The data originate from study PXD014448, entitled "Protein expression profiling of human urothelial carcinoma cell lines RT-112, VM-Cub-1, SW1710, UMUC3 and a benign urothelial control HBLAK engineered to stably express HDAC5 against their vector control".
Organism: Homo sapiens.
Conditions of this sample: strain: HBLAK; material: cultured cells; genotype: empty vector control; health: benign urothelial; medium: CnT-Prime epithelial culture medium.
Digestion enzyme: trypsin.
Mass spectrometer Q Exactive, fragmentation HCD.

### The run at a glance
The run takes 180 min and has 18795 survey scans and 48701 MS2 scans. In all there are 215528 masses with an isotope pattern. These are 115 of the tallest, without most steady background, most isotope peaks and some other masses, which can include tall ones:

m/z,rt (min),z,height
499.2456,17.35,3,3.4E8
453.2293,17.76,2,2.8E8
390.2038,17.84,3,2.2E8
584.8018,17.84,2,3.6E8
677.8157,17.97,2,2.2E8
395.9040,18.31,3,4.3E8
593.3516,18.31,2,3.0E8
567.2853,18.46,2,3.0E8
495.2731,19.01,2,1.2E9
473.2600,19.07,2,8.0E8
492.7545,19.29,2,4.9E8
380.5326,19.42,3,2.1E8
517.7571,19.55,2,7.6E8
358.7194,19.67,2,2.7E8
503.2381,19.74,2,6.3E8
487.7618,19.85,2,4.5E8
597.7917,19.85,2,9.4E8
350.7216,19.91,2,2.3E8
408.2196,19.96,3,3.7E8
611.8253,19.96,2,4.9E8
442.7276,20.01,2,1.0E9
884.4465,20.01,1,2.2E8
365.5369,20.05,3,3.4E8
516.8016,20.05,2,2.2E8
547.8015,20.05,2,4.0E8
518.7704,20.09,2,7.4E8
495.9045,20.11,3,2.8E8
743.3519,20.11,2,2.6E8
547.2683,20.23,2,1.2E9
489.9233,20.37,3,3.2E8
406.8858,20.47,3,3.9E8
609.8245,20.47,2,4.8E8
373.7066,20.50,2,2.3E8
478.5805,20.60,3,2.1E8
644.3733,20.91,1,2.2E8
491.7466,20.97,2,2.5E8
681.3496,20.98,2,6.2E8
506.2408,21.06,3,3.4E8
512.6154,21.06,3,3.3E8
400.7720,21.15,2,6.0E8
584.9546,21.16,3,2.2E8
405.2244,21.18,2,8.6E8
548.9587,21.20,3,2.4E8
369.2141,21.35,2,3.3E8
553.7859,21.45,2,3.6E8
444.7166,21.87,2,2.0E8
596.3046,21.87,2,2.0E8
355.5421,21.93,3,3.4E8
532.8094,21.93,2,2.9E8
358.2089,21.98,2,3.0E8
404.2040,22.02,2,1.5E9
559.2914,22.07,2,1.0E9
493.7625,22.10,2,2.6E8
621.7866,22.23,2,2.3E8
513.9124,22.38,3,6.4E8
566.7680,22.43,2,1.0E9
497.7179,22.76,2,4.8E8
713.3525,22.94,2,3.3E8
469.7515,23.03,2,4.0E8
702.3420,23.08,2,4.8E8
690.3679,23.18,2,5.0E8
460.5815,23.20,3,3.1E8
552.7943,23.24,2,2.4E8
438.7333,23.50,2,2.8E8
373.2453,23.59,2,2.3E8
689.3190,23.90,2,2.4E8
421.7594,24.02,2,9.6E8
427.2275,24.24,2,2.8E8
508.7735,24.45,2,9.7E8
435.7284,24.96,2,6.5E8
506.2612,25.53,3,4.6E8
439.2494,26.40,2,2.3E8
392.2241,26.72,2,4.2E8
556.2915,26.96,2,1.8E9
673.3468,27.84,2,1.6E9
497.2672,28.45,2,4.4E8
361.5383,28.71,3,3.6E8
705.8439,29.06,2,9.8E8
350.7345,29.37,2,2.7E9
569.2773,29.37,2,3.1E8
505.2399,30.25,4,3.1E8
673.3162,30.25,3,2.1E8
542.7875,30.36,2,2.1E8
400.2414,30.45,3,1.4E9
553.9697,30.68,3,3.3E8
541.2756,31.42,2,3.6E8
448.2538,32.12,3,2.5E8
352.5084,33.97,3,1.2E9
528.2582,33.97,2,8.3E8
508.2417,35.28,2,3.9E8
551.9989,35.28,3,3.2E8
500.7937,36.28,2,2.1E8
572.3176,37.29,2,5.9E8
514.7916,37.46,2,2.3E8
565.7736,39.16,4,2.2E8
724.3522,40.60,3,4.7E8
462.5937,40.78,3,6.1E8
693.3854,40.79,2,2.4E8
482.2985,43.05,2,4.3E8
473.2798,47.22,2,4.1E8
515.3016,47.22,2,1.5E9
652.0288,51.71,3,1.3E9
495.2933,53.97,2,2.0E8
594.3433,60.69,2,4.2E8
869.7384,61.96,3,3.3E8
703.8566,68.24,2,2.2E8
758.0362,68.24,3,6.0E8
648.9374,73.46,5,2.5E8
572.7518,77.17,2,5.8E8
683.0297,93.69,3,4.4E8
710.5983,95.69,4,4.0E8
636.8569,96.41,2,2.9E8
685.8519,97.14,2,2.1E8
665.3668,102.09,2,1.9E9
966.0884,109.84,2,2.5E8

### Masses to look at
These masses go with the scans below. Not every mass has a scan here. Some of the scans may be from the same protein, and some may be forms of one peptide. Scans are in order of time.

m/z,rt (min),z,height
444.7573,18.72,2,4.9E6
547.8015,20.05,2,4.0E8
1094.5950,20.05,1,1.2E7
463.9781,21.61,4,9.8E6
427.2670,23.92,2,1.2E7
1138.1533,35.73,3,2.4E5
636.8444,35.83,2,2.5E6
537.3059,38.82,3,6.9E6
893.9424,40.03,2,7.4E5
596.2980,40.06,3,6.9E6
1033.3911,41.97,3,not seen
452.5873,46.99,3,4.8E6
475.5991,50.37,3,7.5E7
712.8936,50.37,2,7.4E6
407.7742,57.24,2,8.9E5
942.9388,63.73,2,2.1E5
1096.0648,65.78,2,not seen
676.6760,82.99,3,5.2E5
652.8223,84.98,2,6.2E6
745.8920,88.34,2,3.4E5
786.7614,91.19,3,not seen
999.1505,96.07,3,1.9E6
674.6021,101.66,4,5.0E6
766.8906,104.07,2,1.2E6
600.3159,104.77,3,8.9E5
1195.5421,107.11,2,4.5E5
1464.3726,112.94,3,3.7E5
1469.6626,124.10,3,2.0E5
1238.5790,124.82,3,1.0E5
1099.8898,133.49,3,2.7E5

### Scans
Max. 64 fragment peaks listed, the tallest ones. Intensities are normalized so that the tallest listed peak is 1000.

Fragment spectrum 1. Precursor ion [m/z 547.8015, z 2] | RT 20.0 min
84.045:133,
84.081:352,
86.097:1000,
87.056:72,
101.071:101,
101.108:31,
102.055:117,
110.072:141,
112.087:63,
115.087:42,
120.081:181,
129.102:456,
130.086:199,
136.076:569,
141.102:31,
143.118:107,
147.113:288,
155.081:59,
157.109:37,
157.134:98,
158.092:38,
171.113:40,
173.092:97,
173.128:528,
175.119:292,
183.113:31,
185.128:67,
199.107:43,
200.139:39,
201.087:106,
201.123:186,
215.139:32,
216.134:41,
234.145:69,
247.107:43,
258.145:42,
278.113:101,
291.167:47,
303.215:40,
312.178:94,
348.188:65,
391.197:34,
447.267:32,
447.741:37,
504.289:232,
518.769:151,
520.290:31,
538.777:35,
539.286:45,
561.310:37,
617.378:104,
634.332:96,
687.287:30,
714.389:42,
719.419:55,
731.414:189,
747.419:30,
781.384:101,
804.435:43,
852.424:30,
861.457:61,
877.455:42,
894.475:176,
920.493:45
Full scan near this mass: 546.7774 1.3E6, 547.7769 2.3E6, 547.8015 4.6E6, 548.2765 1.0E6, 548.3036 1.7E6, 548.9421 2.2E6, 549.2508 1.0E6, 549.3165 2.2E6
Match: VTYRGINGSK, 95%
Protein: CAP-Gly domain-containing linker protein 4 (CLIP4, Q8N3C7)
Peak annotations:
* 86.097 = L/I immonium
* 136.076 = Y immonium
* 173.128 = a2
* 129.102 = y1-H2O
* 84.081 = K-NH3 immonium
* 147.113 = y1
* 130.086 = y1-NH3
* 731.414 = y7
* 201.123 = b2
* 894.475 = y8
* 143.118 = internal GI-CO
* 87.056 = N immonium
* 234.145 = y2
* 112.087 = R-NH3 immonium
* 861.457 = b8
* 291.167 = y3
* 539.286 = p-NH3 2+
* 804.435 = b7
* 877.455 = y8-NH3
* 714.389 = y7-NH3
* 216.134 = y2-H2O
* 171.113 = internal GI
* 447.741 = y8 2+
* 101.108 = K immonium
* 183.113 = b2-H2O
* 520.290 = b4

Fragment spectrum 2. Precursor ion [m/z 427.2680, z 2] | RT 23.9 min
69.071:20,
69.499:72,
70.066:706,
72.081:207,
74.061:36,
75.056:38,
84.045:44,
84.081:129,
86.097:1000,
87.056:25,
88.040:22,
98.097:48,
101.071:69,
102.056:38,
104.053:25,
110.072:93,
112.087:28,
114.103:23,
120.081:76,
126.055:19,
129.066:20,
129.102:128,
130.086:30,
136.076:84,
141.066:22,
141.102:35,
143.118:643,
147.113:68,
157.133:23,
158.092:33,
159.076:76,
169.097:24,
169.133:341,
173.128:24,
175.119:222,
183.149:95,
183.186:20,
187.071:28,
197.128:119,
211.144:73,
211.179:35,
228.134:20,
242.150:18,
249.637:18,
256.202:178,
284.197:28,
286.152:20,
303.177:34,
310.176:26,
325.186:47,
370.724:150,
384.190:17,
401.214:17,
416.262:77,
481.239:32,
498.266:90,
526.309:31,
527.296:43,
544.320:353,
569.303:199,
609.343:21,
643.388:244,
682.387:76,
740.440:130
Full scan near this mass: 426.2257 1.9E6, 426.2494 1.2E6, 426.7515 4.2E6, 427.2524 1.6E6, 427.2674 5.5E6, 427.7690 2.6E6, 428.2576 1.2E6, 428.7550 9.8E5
Match: LPVQLQR, 85% / IPVQLQR, 15%
Protein: Stomatin (STOM, P27105) (or a close relative)
Peak annotations, assuming the first:
* 86.097 = L/I immonium
* 70.066 = P immonium
* 544.320 = y4
* 169.133 = internal PV-CO
* 643.388 = y5
* 175.119 = y1
* 72.081 = V immonium
* 370.724 = y6 2+
* 740.440 = y6
* 197.128 = internal PV
* 183.149 = a2
* 416.262 = y3
* 211.144 = b2
* 101.071 = Q immonium
* 325.186 = internal PVQ
* 84.045 = Q-NH3 immonium
* 527.296 = y4-NH3
* 303.177 = y2
* 158.092 = y1-NH3
* 526.309 = y4-H2O
* 112.087 = R-NH3 immonium
* 228.134 = internal VQ
* 286.152 = y2-NH3
* 242.150 = internal QL

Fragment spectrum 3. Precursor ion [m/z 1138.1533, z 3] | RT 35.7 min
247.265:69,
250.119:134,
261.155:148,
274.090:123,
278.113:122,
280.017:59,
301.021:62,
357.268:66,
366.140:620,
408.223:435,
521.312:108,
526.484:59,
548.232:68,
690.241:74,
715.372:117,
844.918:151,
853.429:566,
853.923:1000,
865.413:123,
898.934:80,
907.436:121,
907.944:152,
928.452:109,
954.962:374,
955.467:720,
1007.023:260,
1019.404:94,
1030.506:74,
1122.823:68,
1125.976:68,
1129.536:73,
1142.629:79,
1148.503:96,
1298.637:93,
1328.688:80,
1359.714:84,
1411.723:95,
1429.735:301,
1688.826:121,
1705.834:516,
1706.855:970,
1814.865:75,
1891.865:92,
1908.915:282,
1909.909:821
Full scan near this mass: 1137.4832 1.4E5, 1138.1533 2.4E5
Match: DMYTFDSSPEAAQQTYSLVC[Carbamidomethyl]DAYC[Carbamidomethyl]SLFNK via the M+1 peak, 45% / DMYTFDSSPEAAQ[Deamidated]QTYSLVC[Carbamidomethyl]DAYC[Carbamidomethyl]SLFNK, 5% / DMYTFDSSPEAAQQ[Deamidated]TYSLVC[Carbamidomethyl]DAYC[Carbamidomethyl]SLFNK, 5%
Protein: Probable proline--tRNA ligase, mitochondrial (PARS2, Q7L3T8), if the peptide is right
Peak annotations, assuming the first:
* 408.223 = y3
* 261.155 = y2
* 521.312 = y4

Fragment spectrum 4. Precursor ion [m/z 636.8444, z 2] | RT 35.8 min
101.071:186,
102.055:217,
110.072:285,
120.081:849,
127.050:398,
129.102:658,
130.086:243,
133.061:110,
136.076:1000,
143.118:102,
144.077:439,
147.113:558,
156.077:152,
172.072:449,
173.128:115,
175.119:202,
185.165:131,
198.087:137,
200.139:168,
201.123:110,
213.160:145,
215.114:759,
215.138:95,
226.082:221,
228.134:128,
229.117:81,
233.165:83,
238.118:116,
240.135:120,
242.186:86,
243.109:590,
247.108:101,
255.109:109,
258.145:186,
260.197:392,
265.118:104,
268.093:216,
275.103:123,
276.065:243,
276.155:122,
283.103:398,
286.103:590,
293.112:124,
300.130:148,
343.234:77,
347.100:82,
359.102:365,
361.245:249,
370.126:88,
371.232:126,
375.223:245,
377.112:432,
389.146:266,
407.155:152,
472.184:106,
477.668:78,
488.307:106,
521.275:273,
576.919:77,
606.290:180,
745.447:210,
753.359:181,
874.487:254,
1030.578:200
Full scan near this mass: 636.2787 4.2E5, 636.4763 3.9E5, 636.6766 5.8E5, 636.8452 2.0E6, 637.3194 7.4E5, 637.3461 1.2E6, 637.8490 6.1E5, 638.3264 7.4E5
Match: [Carbamidomethyl]-NAGVEGSLIVEK, 80%
Protein: 60 kDa heat shock protein, mitochondrial (HSPD1, P10809), if the peptide is right
Peak annotations:
* 215.114 = a2
* 129.102 = y1-H2O
* 243.109 = b2
* 147.113 = y1
* 172.072 = b1
* 144.077 = a1
* 283.103 = b3-NH3
* 874.487 = y8
* 375.223 = y3
* 130.086 = y1-NH3
* 226.082 = b2-NH3
* 102.055 = E immonium
* 745.447 = y7
* 1030.578 = y10
* 258.145 = y2-H2O
* 300.130 = b3
* 228.134 = internal AGV
* 371.232 = internal GSLI
* 276.155 = y2
* 488.307 = y4

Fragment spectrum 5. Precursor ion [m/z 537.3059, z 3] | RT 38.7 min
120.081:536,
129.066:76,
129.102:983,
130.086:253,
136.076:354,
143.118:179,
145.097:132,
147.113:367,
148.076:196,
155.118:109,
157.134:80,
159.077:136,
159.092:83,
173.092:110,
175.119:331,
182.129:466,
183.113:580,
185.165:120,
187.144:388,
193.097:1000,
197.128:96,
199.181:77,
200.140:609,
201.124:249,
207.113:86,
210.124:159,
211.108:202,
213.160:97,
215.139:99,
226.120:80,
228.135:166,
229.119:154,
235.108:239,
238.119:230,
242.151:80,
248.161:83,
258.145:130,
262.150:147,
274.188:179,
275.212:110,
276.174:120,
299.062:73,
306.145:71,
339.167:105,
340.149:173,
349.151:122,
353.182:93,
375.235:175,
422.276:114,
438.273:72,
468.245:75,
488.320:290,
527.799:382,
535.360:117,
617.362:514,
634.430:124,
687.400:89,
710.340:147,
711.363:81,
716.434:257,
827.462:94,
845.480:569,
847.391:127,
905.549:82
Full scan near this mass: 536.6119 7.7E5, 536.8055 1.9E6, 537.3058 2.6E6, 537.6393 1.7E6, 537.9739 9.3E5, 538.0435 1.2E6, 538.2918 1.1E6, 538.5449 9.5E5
Match: [Carbamidomethyl]-YQLDKDGVVLFKK, 75%
Protein: Protein disulfide-isomerase (P4HB, P07237), if the peptide is right
Peak annotations:
* 193.097 = a1
* 129.102 = y1-H2O
* 120.081 = F immonium
* 147.113 = y1
* 136.076 = Y immonium
* 488.320 = internal VLFK
* 130.086 = y1-NH3
* 634.430 = y5
* 349.151 = b2
* 535.360 = y4
* 422.276 = y3
* 353.182 = b5 2+
* 905.549 = y8

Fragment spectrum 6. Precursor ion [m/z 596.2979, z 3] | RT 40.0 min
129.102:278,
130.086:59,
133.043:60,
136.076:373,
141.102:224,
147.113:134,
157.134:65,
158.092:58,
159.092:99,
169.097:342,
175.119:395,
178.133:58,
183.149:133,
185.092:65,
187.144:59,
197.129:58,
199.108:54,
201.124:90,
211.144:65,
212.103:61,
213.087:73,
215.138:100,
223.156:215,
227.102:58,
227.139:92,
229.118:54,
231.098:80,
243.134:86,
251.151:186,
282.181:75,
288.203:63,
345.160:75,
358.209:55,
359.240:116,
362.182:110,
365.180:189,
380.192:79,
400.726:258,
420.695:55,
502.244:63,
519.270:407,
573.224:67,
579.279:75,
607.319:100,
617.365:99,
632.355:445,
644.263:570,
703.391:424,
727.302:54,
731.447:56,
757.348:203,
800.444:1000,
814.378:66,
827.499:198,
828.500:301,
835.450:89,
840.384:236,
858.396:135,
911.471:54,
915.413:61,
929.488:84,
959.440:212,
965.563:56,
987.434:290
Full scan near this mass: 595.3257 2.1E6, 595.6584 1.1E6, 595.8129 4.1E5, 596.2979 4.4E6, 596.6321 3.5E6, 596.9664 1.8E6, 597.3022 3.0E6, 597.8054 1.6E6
Match: AGDREDITEPAIC[Carbamidomethyl]ALR, 99%
Protein: Catenin beta-1 (CTNNB1, P35222)
Peak annotations:
* 800.444 = y7
* 644.263 = b6
* 632.355 = y5
* 703.391 = y6
* 519.270 = y4
* 175.119 = y1
* 169.097 = internal PA
* 987.434 = b9
* 400.726 = y7 2+
* 840.384 = b8-H2O
* 141.102 = internal PA-CO
* 959.440 = a9
* 757.348 = b7
* 858.396 = b8
* 359.240 = y3
* 215.138 = internal IT
* 201.124 = internal DI-CO
* 929.488 = y8
* 231.098 = internal TE
* 282.181 = internal PAI
* 345.160 = internal AIC[Carbamidomethyl]
* 213.087 = internal TE-H2O
* 288.203 = y2
* 502.244 = y4-NH3
* 133.043 = C(cam) immonium
* 187.144 = internal IT-CO
* 158.092 = y1-NH3
* 197.129 = internal IT-H2O
* 227.102 = internal EP
* 420.695 = b8-H2O 2+
* 911.471 = y8-H2O
* 199.108 = internal EP-CO
* 229.118 = internal DI
Further peaks fit a co-eluting peptide: HLEINPDHPIVETLR/3 at m/z 594.99, with b2 251.151, b3 380.192, b5 607.319, y5 617.365, y7 827.499

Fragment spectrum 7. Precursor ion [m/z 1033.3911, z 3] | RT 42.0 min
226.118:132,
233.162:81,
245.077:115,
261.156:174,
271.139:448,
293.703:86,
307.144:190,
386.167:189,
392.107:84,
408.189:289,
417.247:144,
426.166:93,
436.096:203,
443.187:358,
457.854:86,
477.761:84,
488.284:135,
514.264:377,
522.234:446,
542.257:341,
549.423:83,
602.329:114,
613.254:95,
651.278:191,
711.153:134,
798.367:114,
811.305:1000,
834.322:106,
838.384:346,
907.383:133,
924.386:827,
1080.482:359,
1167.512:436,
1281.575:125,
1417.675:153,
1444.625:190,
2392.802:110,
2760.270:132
Match: [Carbamidomethyl]-VNDGVC[Carbamidomethyl]DC[Carbamidomethyl]C[Carbamidomethyl]DGTDEYNSGVIC[Carbamidomethyl]ENTC[Carbamidomethyl]K, 75%
Protein: Glucosidase 2 subunit beta (PRKCSH, P14314), if the peptide is right
Peak annotations:
* 811.305 = y6
* 924.386 = y7
* 271.139 = b2
* 522.234 = y4
* 1167.512 = y10
* 514.264 = a5
* 1080.482 = y9
* 443.187 = b4
* 542.257 = b5
* 408.189 = y3
* 436.096 = internal C[Carbamidomethyl]DC[Carbamidomethyl]
* 651.278 = y5
* 307.144 = y2
* 1444.625 = y12
* 386.167 = b3
* 245.077 = internal DE
* 426.166 = b4-NH3

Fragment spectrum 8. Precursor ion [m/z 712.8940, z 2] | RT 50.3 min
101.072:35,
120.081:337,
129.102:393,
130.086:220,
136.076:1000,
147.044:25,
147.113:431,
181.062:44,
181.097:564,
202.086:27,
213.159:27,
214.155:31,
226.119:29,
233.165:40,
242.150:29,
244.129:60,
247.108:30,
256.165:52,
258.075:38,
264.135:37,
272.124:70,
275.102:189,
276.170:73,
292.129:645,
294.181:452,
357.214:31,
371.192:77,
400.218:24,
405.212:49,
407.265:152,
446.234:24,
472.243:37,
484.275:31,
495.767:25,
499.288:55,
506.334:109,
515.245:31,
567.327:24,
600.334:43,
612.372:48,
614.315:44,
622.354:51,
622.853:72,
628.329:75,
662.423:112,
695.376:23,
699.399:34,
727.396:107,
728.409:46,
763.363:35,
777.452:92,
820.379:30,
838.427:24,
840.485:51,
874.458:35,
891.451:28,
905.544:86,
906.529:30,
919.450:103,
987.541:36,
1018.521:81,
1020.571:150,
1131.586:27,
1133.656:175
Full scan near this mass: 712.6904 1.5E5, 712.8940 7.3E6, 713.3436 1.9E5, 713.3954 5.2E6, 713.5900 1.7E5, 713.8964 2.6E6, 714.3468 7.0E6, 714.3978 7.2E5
Match: YQLDKDGVVLFK, 99%
Protein: Protein disulfide-isomerase (P4HB, P07237)
Peak annotations:
* 136.076 = Y immonium
* 292.129 = b2
* 294.181 = y2
* 147.113 = y1
* 129.102 = y1-H2O
* 120.081 = F immonium
* 130.086 = y1-NH3
* 275.102 = b2-NH3
* 1133.656 = y10
* 407.265 = y3
* 1020.571 = y9
* 662.423 = y6
* 506.334 = y4
* 919.450 = b8
* 777.452 = y7
* 905.544 = y8
* 1018.521 = b9
* 371.192 = internal DGVV
* 276.170 = y2-H2O
* 622.853 = y11-NH3 2+
* 272.124 = internal DGV
* 244.129 = internal DK
* 256.165 = internal GVV
* 622.354 = y11-H2O 2+
* 405.212 = b3
* 264.135 = a2
* 472.243 = internal LDKD
* 101.072 = Q immonium
* 763.363 = b6
* 214.155 = internal QL-CO
* 357.214 = internal LDK
* 820.379 = b7
* 242.150 = internal QL
* 891.451 = a8
* 213.159 = internal VL
* 567.327 = y10 2+
* 400.218 = internal KDGV

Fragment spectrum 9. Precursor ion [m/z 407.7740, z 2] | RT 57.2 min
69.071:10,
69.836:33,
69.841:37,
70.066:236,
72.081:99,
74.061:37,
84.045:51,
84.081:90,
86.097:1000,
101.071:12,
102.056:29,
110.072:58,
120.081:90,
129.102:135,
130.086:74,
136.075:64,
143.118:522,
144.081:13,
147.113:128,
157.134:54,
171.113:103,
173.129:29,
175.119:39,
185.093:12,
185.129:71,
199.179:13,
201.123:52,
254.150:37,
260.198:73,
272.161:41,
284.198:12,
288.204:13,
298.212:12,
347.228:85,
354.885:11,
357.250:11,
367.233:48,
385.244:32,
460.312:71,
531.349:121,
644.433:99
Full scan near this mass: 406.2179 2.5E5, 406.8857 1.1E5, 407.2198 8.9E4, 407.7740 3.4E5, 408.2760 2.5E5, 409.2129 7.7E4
Match: GLLALSLK, 99%
Protein: Synaptotagmin-like protein 1 (SYTL1, Q8IYJ3)
Peak annotations:
* 86.097 = L/I immonium
* 143.118 = a2
* 129.102 = y1-H2O
* 147.113 = y1
* 531.349 = y5
* 171.113 = b2
* 644.433 = y6
* 84.081 = K-NH3 immonium
* 347.228 = y3
* 130.086 = y1-NH3
* 260.198 = y2
* 185.129 = internal LA
* 460.312 = y4
* 157.134 = internal LA-CO
* 201.123 = internal LS
* 272.161 = internal ALS
* 254.150 = internal ALS-H2O
* 385.244 = internal LALS
* 173.129 = internal LS-CO
* 284.198 = b3
* 298.212 = internal LLA

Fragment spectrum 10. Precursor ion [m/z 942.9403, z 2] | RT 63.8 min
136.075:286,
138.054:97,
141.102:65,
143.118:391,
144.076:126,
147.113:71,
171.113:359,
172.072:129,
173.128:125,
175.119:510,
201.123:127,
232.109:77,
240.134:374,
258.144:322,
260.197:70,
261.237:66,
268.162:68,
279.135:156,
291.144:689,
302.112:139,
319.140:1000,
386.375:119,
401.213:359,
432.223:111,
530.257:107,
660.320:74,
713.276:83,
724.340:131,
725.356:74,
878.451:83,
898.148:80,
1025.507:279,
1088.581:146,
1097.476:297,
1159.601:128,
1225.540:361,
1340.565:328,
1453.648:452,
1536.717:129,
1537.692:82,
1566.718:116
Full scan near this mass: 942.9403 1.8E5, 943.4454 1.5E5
Match: [Carbamidomethyl]-NFILDQC[Carbamidomethyl]NVYNSGQR, 80%
Protein: Heterogeneous nuclear ribonucleoprotein U-like protein 2 (HNRNPUL2, Q1KMD3), if the peptide is right
Peak annotations:
* 319.140 = b2
* 291.144 = a2
* 175.119 = y1
* 1453.648 = y12
* 1225.540 = y10
* 1340.565 = y11
* 1097.476 = y9
* 136.075 = Y immonium
* 302.112 = b2-NH3
* 724.340 = y6
* 172.072 = b1
* 144.076 = a1
* 1566.718 = y13
* 432.223 = b3

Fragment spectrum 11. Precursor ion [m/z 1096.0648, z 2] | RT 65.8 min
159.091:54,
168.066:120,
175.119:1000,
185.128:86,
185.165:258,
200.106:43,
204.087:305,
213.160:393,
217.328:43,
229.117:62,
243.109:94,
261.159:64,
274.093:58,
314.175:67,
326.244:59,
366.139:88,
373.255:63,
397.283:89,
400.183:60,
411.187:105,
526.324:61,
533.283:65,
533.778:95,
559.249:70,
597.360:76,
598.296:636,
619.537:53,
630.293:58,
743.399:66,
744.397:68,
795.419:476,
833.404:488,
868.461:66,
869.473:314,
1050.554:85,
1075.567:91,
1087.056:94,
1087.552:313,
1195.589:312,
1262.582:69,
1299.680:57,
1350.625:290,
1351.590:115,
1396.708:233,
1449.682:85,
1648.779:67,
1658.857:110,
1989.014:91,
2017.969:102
Match: LVLAEAQVGDERDYVC[Carbamidomethyl]VVR, 99%
Protein: Basal cell adhesion molecule (BCAM, P50895)
Peak annotations:
* 175.119 = y1
* 598.296 = y9 2+
* 833.404 = y14 2+
* 795.419 = y6
* 213.160 = b2
* 1087.552 = p-NH3 2+
* 1195.589 = y9
* 185.165 = a2
* 1396.708 = b13
* 1087.056 = p-H2O 2+
* 397.283 = b4
* 185.128 = internal LA
* 1449.682 = y12-NH3
* 597.360 = b6
* 1648.779 = y14-NH3
* 533.283 = y4
* 373.255 = y3
* 526.324 = b5
* 400.183 = internal AEAQ
* 326.244 = b3

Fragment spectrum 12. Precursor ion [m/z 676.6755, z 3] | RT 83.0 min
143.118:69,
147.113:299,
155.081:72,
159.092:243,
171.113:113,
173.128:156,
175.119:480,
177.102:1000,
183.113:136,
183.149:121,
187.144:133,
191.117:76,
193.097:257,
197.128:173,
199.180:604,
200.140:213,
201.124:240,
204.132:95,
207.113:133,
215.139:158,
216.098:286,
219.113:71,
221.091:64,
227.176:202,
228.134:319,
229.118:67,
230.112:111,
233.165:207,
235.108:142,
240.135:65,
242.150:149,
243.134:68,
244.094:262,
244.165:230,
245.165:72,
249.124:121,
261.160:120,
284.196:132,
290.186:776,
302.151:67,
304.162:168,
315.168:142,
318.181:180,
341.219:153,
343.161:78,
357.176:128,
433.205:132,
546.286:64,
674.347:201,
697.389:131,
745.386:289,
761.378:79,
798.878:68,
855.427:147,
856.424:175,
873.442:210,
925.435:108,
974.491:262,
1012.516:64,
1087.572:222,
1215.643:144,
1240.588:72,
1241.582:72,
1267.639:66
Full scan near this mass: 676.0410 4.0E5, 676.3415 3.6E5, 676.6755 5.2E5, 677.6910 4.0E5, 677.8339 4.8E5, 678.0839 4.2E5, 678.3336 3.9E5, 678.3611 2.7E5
Match: VEEALREFLYC[Carbamidomethyl]VSLDGK, 90%
Protein: LON peptidase N-terminal domain and RING finger protein 3 (LONRF3, Q496Y0)
Peak annotations:
* 147.113 = y1
* 974.491 = b8
* 201.124 = a2
* 1087.572 = b9
* 855.427 = b14 2+
* 204.132 = y2
* 798.878 = b13 2+
* 229.118 = b2

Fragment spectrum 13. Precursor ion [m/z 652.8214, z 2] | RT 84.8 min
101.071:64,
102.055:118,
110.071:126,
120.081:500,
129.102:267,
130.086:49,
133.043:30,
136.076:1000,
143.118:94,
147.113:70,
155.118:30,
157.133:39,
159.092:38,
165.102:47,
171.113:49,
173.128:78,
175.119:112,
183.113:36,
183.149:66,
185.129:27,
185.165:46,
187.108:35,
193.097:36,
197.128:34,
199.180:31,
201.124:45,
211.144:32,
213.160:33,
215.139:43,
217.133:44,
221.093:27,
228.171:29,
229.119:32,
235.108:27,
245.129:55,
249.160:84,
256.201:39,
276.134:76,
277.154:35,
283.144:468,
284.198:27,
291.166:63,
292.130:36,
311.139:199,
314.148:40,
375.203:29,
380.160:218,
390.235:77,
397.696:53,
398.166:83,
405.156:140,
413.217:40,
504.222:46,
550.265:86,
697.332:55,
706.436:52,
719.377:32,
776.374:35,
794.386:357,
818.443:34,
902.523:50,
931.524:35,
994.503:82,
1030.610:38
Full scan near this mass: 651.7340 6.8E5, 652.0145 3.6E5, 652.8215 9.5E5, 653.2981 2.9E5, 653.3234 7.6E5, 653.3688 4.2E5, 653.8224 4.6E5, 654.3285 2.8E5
Match: YFSLPFC[Carbamidomethyl]VGSK, 99%
Protein: Transmembrane 9 superfamily member 3 (TM9SF3, Q9HD45)
Peak annotations:
* 136.076 = Y immonium
* 120.081 = F immonium
* 283.144 = a2
* 794.386 = y7
* 129.102 = y1-H2O
* 380.160 = b3-H2O
* 311.139 = b2
* 405.156 = internal PFC[Carbamidomethyl]
* 550.265 = y5
* 994.503 = y9
* 173.128 = internal SL-CO
* 390.235 = y4
* 147.113 = y1
* 183.149 = internal LP-CO
* 291.166 = y3
* 245.129 = internal PF
* 697.332 = y6
* 397.696 = y7 2+
* 130.086 = y1-NH3
* 201.124 = internal SL
* 217.133 = internal PF-CO
* 183.113 = internal SL-H2O
* 776.374 = y7-H2O
* 211.144 = internal LP
* 133.043 = C(cam) immonium
* 235.108 = internal FS

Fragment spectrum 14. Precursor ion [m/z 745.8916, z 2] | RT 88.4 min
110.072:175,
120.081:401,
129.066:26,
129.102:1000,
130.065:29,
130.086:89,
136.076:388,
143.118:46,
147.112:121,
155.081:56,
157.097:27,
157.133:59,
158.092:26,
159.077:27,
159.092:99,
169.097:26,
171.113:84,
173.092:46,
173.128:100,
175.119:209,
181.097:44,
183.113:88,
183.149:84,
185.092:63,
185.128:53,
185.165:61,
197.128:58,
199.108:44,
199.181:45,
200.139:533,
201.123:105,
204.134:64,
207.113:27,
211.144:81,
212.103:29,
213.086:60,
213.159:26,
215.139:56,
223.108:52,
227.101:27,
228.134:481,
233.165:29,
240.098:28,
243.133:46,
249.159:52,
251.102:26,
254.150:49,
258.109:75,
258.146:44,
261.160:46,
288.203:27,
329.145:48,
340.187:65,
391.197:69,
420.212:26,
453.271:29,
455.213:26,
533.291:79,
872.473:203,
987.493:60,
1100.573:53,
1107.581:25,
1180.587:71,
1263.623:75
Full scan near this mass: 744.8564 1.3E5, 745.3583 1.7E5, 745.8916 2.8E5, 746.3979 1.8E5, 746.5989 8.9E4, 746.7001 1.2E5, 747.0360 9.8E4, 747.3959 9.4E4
Match: [Carbamidomethyl]-VAYLDPLELSEGK, 90%
Protein: Basal cell adhesion molecule (BCAM, P50895)
Peak annotations:
* 129.102 = a1
* 200.139 = a2
* 228.134 = b2
* 136.076 = Y immonium
* 872.473 = y8
* 147.112 = y1
* 201.123 = internal LS
* 173.128 = internal LS-CO
* 130.086 = y1-NH3
* 183.113 = internal LS-H2O
* 183.149 = internal PL-CO
* 211.144 = internal PL
* 533.291 = y5
* 391.197 = b3
* 340.187 = internal PLE
* 204.134 = y2
* 185.092 = internal DP-CO
* 213.086 = internal DP
* 987.493 = y9
* 215.139 = internal LE-CO
* 1100.573 = y10
* 243.133 = internal LE
* 453.271 = internal PLEL
* 157.097 = b1
* 420.212 = y4
* 455.213 = internal DPLE

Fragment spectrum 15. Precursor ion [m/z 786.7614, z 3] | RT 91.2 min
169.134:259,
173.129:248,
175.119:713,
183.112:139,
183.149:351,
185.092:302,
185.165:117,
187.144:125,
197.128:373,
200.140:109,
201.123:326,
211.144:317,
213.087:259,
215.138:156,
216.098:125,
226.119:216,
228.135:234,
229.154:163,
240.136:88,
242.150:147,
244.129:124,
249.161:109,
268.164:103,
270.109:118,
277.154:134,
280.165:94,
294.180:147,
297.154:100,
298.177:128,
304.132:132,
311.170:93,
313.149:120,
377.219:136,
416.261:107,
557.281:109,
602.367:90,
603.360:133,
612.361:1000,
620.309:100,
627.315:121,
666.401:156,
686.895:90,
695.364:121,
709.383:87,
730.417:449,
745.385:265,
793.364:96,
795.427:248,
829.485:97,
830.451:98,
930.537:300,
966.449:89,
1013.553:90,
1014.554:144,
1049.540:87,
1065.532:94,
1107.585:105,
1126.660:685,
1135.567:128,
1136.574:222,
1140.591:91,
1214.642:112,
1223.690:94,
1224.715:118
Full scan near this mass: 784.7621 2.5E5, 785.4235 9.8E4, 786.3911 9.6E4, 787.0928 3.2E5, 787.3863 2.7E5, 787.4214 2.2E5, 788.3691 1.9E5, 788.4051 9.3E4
Match: LPGTEPSLPDGAPPVTVQAATLAR, 90%
Protein: Dedicator of cytokinesis protein 6 (DOCK6, Q96HP0)
Peak annotations:
* 612.361 = y12 2+
* 175.119 = y1
* 1126.660 = y11
* 730.417 = y7
* 183.149 = a2
* 211.144 = b2
* 930.537 = y9
* 795.427 = b8
* 226.119 = internal GAP
* 294.180 = internal PPV
* 603.360 = y12-H2O 2+
* 298.177 = internal PSL
* 1135.567 = b12
* 244.129 = internal AAT
* 270.109 = internal PDG
* 268.164 = b3
* 830.451 = y17-NH3 2+
* 829.485 = y8
* 280.165 = internal PSL-H2O
* 1223.690 = y12
* 602.367 = y6

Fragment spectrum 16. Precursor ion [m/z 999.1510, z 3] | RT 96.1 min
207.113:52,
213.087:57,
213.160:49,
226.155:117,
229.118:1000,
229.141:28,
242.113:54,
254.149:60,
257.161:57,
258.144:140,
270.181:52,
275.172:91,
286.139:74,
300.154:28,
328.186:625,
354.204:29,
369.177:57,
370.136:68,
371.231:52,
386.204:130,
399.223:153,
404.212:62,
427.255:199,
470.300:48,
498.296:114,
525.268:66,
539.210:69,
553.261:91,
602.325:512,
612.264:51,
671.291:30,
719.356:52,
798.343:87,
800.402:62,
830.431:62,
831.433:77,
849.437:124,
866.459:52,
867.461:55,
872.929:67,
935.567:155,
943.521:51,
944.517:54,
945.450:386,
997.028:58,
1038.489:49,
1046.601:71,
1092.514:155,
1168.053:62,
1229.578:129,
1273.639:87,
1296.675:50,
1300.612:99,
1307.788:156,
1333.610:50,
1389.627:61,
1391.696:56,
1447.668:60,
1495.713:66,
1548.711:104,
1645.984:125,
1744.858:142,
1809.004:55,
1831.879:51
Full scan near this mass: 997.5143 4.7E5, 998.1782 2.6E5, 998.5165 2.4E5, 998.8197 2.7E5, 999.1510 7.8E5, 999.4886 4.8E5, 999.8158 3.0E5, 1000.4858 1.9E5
Match: DLVVAYGTTENSPVTFAHFPEDTVEQK via the M+1 peak, 55% / DLVVAYGTTEN[Deamidated]SPVTFAHFPEDTVEQK, 30%
Protein: Medium-chain acyl-CoA ligase ACSF2, mitochondrial (ACSF2, Q96CM8)
Peak annotations, assuming the first:
* 229.118 = b2
* 328.186 = b3
* 945.450 = y8
* 427.255 = b4
* 1092.514 = y9
* 1744.858 = y15
* 258.144 = y2-NH3
* 386.204 = y3-H2O
* 1229.578 = y10
* 498.296 = b5
* 1548.711 = y13
* 1300.612 = y11
* 275.172 = y2
* 872.929 = y15 2+
* 404.212 = y3
* 1447.668 = y12
* 257.161 = y2-H2O
* 270.181 = internal VVA
* 719.356 = y6
* 1831.879 = y16
* 213.160 = internal LV
* 470.300 = a5
* 671.291 = internal PEDTVE

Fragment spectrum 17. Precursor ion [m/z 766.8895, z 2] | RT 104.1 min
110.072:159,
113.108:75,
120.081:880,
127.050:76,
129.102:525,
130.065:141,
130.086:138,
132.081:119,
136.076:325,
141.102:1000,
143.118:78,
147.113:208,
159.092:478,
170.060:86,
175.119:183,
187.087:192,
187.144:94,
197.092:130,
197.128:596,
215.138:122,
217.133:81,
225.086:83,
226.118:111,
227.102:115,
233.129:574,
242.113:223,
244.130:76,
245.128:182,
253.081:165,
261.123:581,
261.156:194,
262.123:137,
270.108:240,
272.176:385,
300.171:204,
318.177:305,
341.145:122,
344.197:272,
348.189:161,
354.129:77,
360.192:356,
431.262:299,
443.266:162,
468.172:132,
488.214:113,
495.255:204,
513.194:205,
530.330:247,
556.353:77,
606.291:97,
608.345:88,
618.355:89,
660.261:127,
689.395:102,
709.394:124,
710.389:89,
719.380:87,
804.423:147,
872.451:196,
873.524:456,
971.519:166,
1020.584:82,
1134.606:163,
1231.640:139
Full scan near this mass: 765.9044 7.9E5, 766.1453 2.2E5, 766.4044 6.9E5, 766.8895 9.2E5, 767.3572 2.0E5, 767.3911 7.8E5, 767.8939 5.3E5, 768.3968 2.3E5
Match: [Carbamidomethyl]-DPENFPFVVLGNK, 70%
Protein: Ras-related protein Rab-7a (RAB7A, P51149), if the peptide is right
Peak annotations:
* 120.081 = F immonium
* 129.102 = y1-H2O
* 873.524 = y8
* 318.177 = y3
* 431.262 = y4
* 344.197 = internal PFV
* 530.330 = y5
* 270.108 = b2
* 242.113 = a2
* 147.113 = y1
* 513.194 = b4
* 261.156 = y2
* 443.266 = internal PFVV
* 130.086 = y1-NH3
* 660.261 = b5
* 341.145 = internal PEN
* 488.214 = internal PENF
* 1020.584 = y9
* 556.353 = internal PFVVL
* 244.130 = y2-NH3

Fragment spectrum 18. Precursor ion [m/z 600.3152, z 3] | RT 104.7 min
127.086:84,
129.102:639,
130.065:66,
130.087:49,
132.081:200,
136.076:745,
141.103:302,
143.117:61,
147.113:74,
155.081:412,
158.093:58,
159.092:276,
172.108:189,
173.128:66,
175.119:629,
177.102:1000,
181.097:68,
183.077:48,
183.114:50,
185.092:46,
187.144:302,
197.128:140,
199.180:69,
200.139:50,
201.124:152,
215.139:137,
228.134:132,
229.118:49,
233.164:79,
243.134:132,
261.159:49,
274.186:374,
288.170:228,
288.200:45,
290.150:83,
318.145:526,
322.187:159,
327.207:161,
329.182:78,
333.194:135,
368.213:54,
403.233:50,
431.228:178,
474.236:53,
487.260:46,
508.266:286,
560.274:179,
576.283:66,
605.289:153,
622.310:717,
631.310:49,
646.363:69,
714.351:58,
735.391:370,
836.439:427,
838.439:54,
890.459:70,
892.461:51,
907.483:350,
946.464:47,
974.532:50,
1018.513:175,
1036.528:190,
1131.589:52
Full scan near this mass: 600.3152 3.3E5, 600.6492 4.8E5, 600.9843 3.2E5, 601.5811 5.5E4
Match: [Carbamidomethyl]-FKPGYLEATLNWFR, 65% / FK[Carbamidomethyl]PGYLEATLNWFR, 5%
Protein: Inorganic pyrophosphatase 2, mitochondrial (PPA2, Q9H2U2), if the peptide is right
Peak annotations, assuming the first:
* 177.102 = a1
* 136.076 = Y immonium
* 622.310 = y4
* 175.119 = y1
* 318.145 = internal PGY
* 836.439 = y6
* 155.081 = internal PG
* 735.391 = y5
* 907.483 = y7
* 187.144 = internal TL-CO
* 508.266 = y3
* 159.092 = W immonium
* 1036.528 = y8
* 560.274 = internal PGYLE
* 431.228 = internal PGYL
* 1018.513 = y8-H2O
* 322.187 = y2
* 605.289 = y4-NH3
* 197.128 = internal TL-H2O
* 215.139 = internal TL
* 333.194 = b2
* 228.134 = internal LN
* 243.134 = internal LE
* 127.086 = internal PG-CO
* 329.182 = internal TLN
* 890.459 = y7-NH3
* 158.093 = y1-NH3
* 1131.589 = y9-H2O
* 892.461 = b7
* 200.139 = internal LN-CO
* 631.310 = internal PGYLEA
* 946.464 = b8-NH3
* 487.260 = b4

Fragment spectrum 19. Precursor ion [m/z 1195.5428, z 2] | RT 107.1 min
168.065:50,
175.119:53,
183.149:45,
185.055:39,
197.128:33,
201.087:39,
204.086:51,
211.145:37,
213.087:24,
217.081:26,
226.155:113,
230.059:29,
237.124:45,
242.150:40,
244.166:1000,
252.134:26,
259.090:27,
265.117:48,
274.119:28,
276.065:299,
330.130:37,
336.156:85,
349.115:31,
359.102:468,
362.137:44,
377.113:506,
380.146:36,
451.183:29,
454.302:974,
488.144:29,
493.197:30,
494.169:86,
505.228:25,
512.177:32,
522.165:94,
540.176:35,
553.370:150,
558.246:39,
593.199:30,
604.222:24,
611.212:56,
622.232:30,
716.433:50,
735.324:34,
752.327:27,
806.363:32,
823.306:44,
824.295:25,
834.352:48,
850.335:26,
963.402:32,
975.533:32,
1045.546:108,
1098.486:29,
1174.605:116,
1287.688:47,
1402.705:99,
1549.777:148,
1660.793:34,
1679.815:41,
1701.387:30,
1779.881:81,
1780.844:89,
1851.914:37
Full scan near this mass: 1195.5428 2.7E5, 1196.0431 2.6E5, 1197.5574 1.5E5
Match: C[Carbamidomethyl]DTYATEFDLEAEEYVPLPK, 99%
Protein: RuvB-like 1 (RUVBL1, Q9Y265)
Peak annotations:
* 244.166 = y2
* 454.302 = y4
* 377.113 = b3
* 359.102 = b3-H2O
* 276.065 = b2
* 553.370 = y5
* 1549.777 = y13
* 1174.605 = y10
* 226.155 = y2-H2O
* 1045.546 = y9
* 1402.705 = y12
* 522.165 = b4-H2O
* 336.156 = internal TYA
* 1779.881 = y15
* 611.212 = b5
* 716.433 = y6
* 265.117 = internal TY
* 1287.688 = y11
* 183.149 = internal PL-CO
* 237.124 = internal TY-CO
* 362.137 = internal DTY-H2O
* 201.087 = internal EA
* 211.145 = internal PL
* 330.130 = internal EAE
* 380.146 = internal DTY
* 540.176 = b4
* 197.128 = internal VP
* 512.177 = a4
* 349.115 = a3
* 593.199 = b5-H2O
* 451.183 = internal DTYA
* 259.090 = internal EE
* 217.081 = internal DT
* 505.228 = internal EFDL

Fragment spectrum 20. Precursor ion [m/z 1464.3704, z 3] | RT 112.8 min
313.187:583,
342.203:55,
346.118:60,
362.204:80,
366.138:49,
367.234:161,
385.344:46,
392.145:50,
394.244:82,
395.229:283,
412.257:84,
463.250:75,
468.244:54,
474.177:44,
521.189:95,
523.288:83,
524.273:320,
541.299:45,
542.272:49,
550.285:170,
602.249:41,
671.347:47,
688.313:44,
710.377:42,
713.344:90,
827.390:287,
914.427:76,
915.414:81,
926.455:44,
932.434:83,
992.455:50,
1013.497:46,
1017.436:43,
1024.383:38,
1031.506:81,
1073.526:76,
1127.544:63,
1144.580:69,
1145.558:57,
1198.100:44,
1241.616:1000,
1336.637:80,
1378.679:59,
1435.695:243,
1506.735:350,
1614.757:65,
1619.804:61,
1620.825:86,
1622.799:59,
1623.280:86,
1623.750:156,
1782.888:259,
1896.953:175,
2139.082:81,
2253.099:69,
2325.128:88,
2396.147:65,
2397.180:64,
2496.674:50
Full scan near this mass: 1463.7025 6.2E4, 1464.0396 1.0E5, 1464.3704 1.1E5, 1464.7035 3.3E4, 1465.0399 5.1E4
Match: unidentified

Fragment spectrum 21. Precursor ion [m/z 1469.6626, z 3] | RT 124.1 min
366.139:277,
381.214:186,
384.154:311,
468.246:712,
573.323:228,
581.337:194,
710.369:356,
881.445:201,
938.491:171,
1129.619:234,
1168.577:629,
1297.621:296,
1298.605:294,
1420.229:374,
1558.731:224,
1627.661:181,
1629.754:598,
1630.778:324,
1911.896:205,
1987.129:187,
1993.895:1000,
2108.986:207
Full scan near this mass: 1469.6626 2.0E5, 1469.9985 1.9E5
Match: GLKAEN[Deamidated]GQFEEFGQTFGENDVIGC[Carbamidomethyl]FANFETEEVELSFSK via the M+2 peak, 65% / GLKAENGQFEEFGQTFGEN[Deamidated]DVIGC[Carbamidomethyl]FANFETEEVELSFSK via the M+2 peak, 15%
Protein: Heterogeneous nuclear ribonucleoprotein U-like protein 2 (HNRNPUL2, Q1KMD3), if the peptide is right
Peak annotations, assuming the first:
* 1993.895 = y17
* 468.246 = y4
* 1168.577 = y10
* 1629.754 = y14
* 710.369 = y6
* 1297.621 = y11
* 1558.731 = y13
* 581.337 = y5
* 381.214 = y3
* 938.491 = y8

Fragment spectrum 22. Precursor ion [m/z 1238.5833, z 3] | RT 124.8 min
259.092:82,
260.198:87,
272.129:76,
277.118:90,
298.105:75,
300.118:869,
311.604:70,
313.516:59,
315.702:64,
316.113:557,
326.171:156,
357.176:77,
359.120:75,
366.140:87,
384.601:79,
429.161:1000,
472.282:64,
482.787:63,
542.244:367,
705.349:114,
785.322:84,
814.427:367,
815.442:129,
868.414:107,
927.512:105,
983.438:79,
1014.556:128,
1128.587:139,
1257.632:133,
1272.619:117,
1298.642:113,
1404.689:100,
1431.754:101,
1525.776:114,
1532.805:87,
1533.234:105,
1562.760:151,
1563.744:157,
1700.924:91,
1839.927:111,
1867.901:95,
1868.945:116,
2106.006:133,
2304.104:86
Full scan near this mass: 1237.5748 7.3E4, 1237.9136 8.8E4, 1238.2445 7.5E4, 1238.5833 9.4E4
Match: no confident match

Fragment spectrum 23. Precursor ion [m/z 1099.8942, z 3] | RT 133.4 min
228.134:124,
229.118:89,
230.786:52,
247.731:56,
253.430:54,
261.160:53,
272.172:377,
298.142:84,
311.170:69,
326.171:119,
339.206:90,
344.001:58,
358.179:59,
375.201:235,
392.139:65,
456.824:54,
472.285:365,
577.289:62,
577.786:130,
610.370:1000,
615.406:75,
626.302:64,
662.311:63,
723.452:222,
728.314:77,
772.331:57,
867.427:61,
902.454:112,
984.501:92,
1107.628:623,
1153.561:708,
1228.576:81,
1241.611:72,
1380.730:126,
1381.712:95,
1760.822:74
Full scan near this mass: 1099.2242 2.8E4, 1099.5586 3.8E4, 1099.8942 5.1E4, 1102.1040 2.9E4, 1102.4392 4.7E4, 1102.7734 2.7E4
Match: NIFLGEVEVPLDTWDWGSEPTWLPLQPR via the M+3 peak, 90%
Protein: Synaptotagmin-like protein 1 (SYTL1, Q8IYJ3)
Peak annotations:
* 610.370 = y5
* 1107.628 = y9
* 272.172 = y2
* 375.201 = b3
* 723.452 = y6
* 1380.730 = y12
* 228.134 = b2
* 326.171 = internal EVP
* 902.454 = b8
* 984.501 = b9-NH3
* 229.118 = internal EV
* 358.179 = b3-NH3
* 261.160 = internal IF

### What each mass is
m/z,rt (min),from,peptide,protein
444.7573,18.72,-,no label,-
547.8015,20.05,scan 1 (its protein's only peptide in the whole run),VTYRGINGSK,CLIP4 (rests on one peptide)
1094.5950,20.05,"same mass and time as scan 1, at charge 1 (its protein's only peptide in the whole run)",VTYRGINGSK,CLIP4 (rests on one peptide)
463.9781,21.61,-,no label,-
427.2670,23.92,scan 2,LPVQLQR,STOM (or a close relative)
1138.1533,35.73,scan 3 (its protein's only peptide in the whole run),DMYTFDSSPEAAQQTYSLVC[Carbamidomethyl]DAYC[Carbamidomethyl]SLFNK via the M+1 peak (only a guess),"PARS2, if the peptide is right (rests on one peptide)"
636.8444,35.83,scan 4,[Carbamidomethyl]-NAGVEGSLIVEK (uncertain),"HSPD1, if the peptide is right"
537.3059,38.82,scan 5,[Carbamidomethyl]-YQLDKDGVVLFKK (uncertain),"P4HB, if the peptide is right"
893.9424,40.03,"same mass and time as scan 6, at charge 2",AGDREDITEPAIC[Carbamidomethyl]ALR,CTNNB1
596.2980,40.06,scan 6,AGDREDITEPAIC[Carbamidomethyl]ALR,CTNNB1
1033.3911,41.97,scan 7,[Carbamidomethyl]-VNDGVC[Carbamidomethyl]DC[Carbamidomethyl]C[Carbamidomethyl]DGTDEYNSGVIC[Carbamidomethyl]ENTC[Carbamidomethyl]K (uncertain),"PRKCSH, if the peptide is right"
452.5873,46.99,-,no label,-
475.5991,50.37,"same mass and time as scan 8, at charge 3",YQLDKDGVVLFK,P4HB
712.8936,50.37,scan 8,YQLDKDGVVLFK,P4HB
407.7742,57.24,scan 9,GLLALSLK,SYTL1
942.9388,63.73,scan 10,[Carbamidomethyl]-NFILDQC[Carbamidomethyl]NVYNSGQR (uncertain),"HNRNPUL2, if the peptide is right"
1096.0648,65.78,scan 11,LVLAEAQVGDERDYVC[Carbamidomethyl]VVR,BCAM
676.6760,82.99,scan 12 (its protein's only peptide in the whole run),VEEALREFLYC[Carbamidomethyl]VSLDGK,LONRF3 (rests on one peptide)
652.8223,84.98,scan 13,YFSLPFC[Carbamidomethyl]VGSK,TM9SF3
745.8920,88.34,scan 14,[Carbamidomethyl]-VAYLDPLELSEGK,BCAM
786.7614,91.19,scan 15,LPGTEPSLPDGAPPVTVQAATLAR,DOCK6
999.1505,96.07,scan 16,DLVVAYGTTENSPVTFAHFPEDTVEQK via the M+1 peak (uncertain),ACSF2
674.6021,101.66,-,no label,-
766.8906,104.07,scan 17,[Carbamidomethyl]-DPENFPFVVLGNK (uncertain),"RAB7A, if the peptide is right"
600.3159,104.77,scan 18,[Carbamidomethyl]-FKPGYLEATLNWFR (uncertain),"PPA2, if the peptide is right"
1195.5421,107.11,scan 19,C[Carbamidomethyl]DTYATEFDLEAEEYVPLPK,RUVBL1
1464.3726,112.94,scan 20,no label,-
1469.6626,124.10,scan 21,GLKAEN[Deamidated]GQFEEFGQTFGENDVIGC[Carbamidomethyl]FANFETEEVELSFSK via the M+2 peak (uncertain),"HNRNPUL2, if the peptide is right"
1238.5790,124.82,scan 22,no label,-
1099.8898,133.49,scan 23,NIFLGEVEVPLDTWDWGSEPTWLPLQPR via the M+3 peak,SYTL1

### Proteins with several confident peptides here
- Scans 9 and 23: 2 peptides of Synaptotagmin-like protein 1 (SYTL1, Q8IYJ3). These scans cover residues 361-388 and 400-407 of its 562 residues.
- Scans 11 and 14: 2 peptides of Basal cell adhesion molecule (BCAM, P50895). These scans cover residues 110-128 and 358-370 of its 628 residues.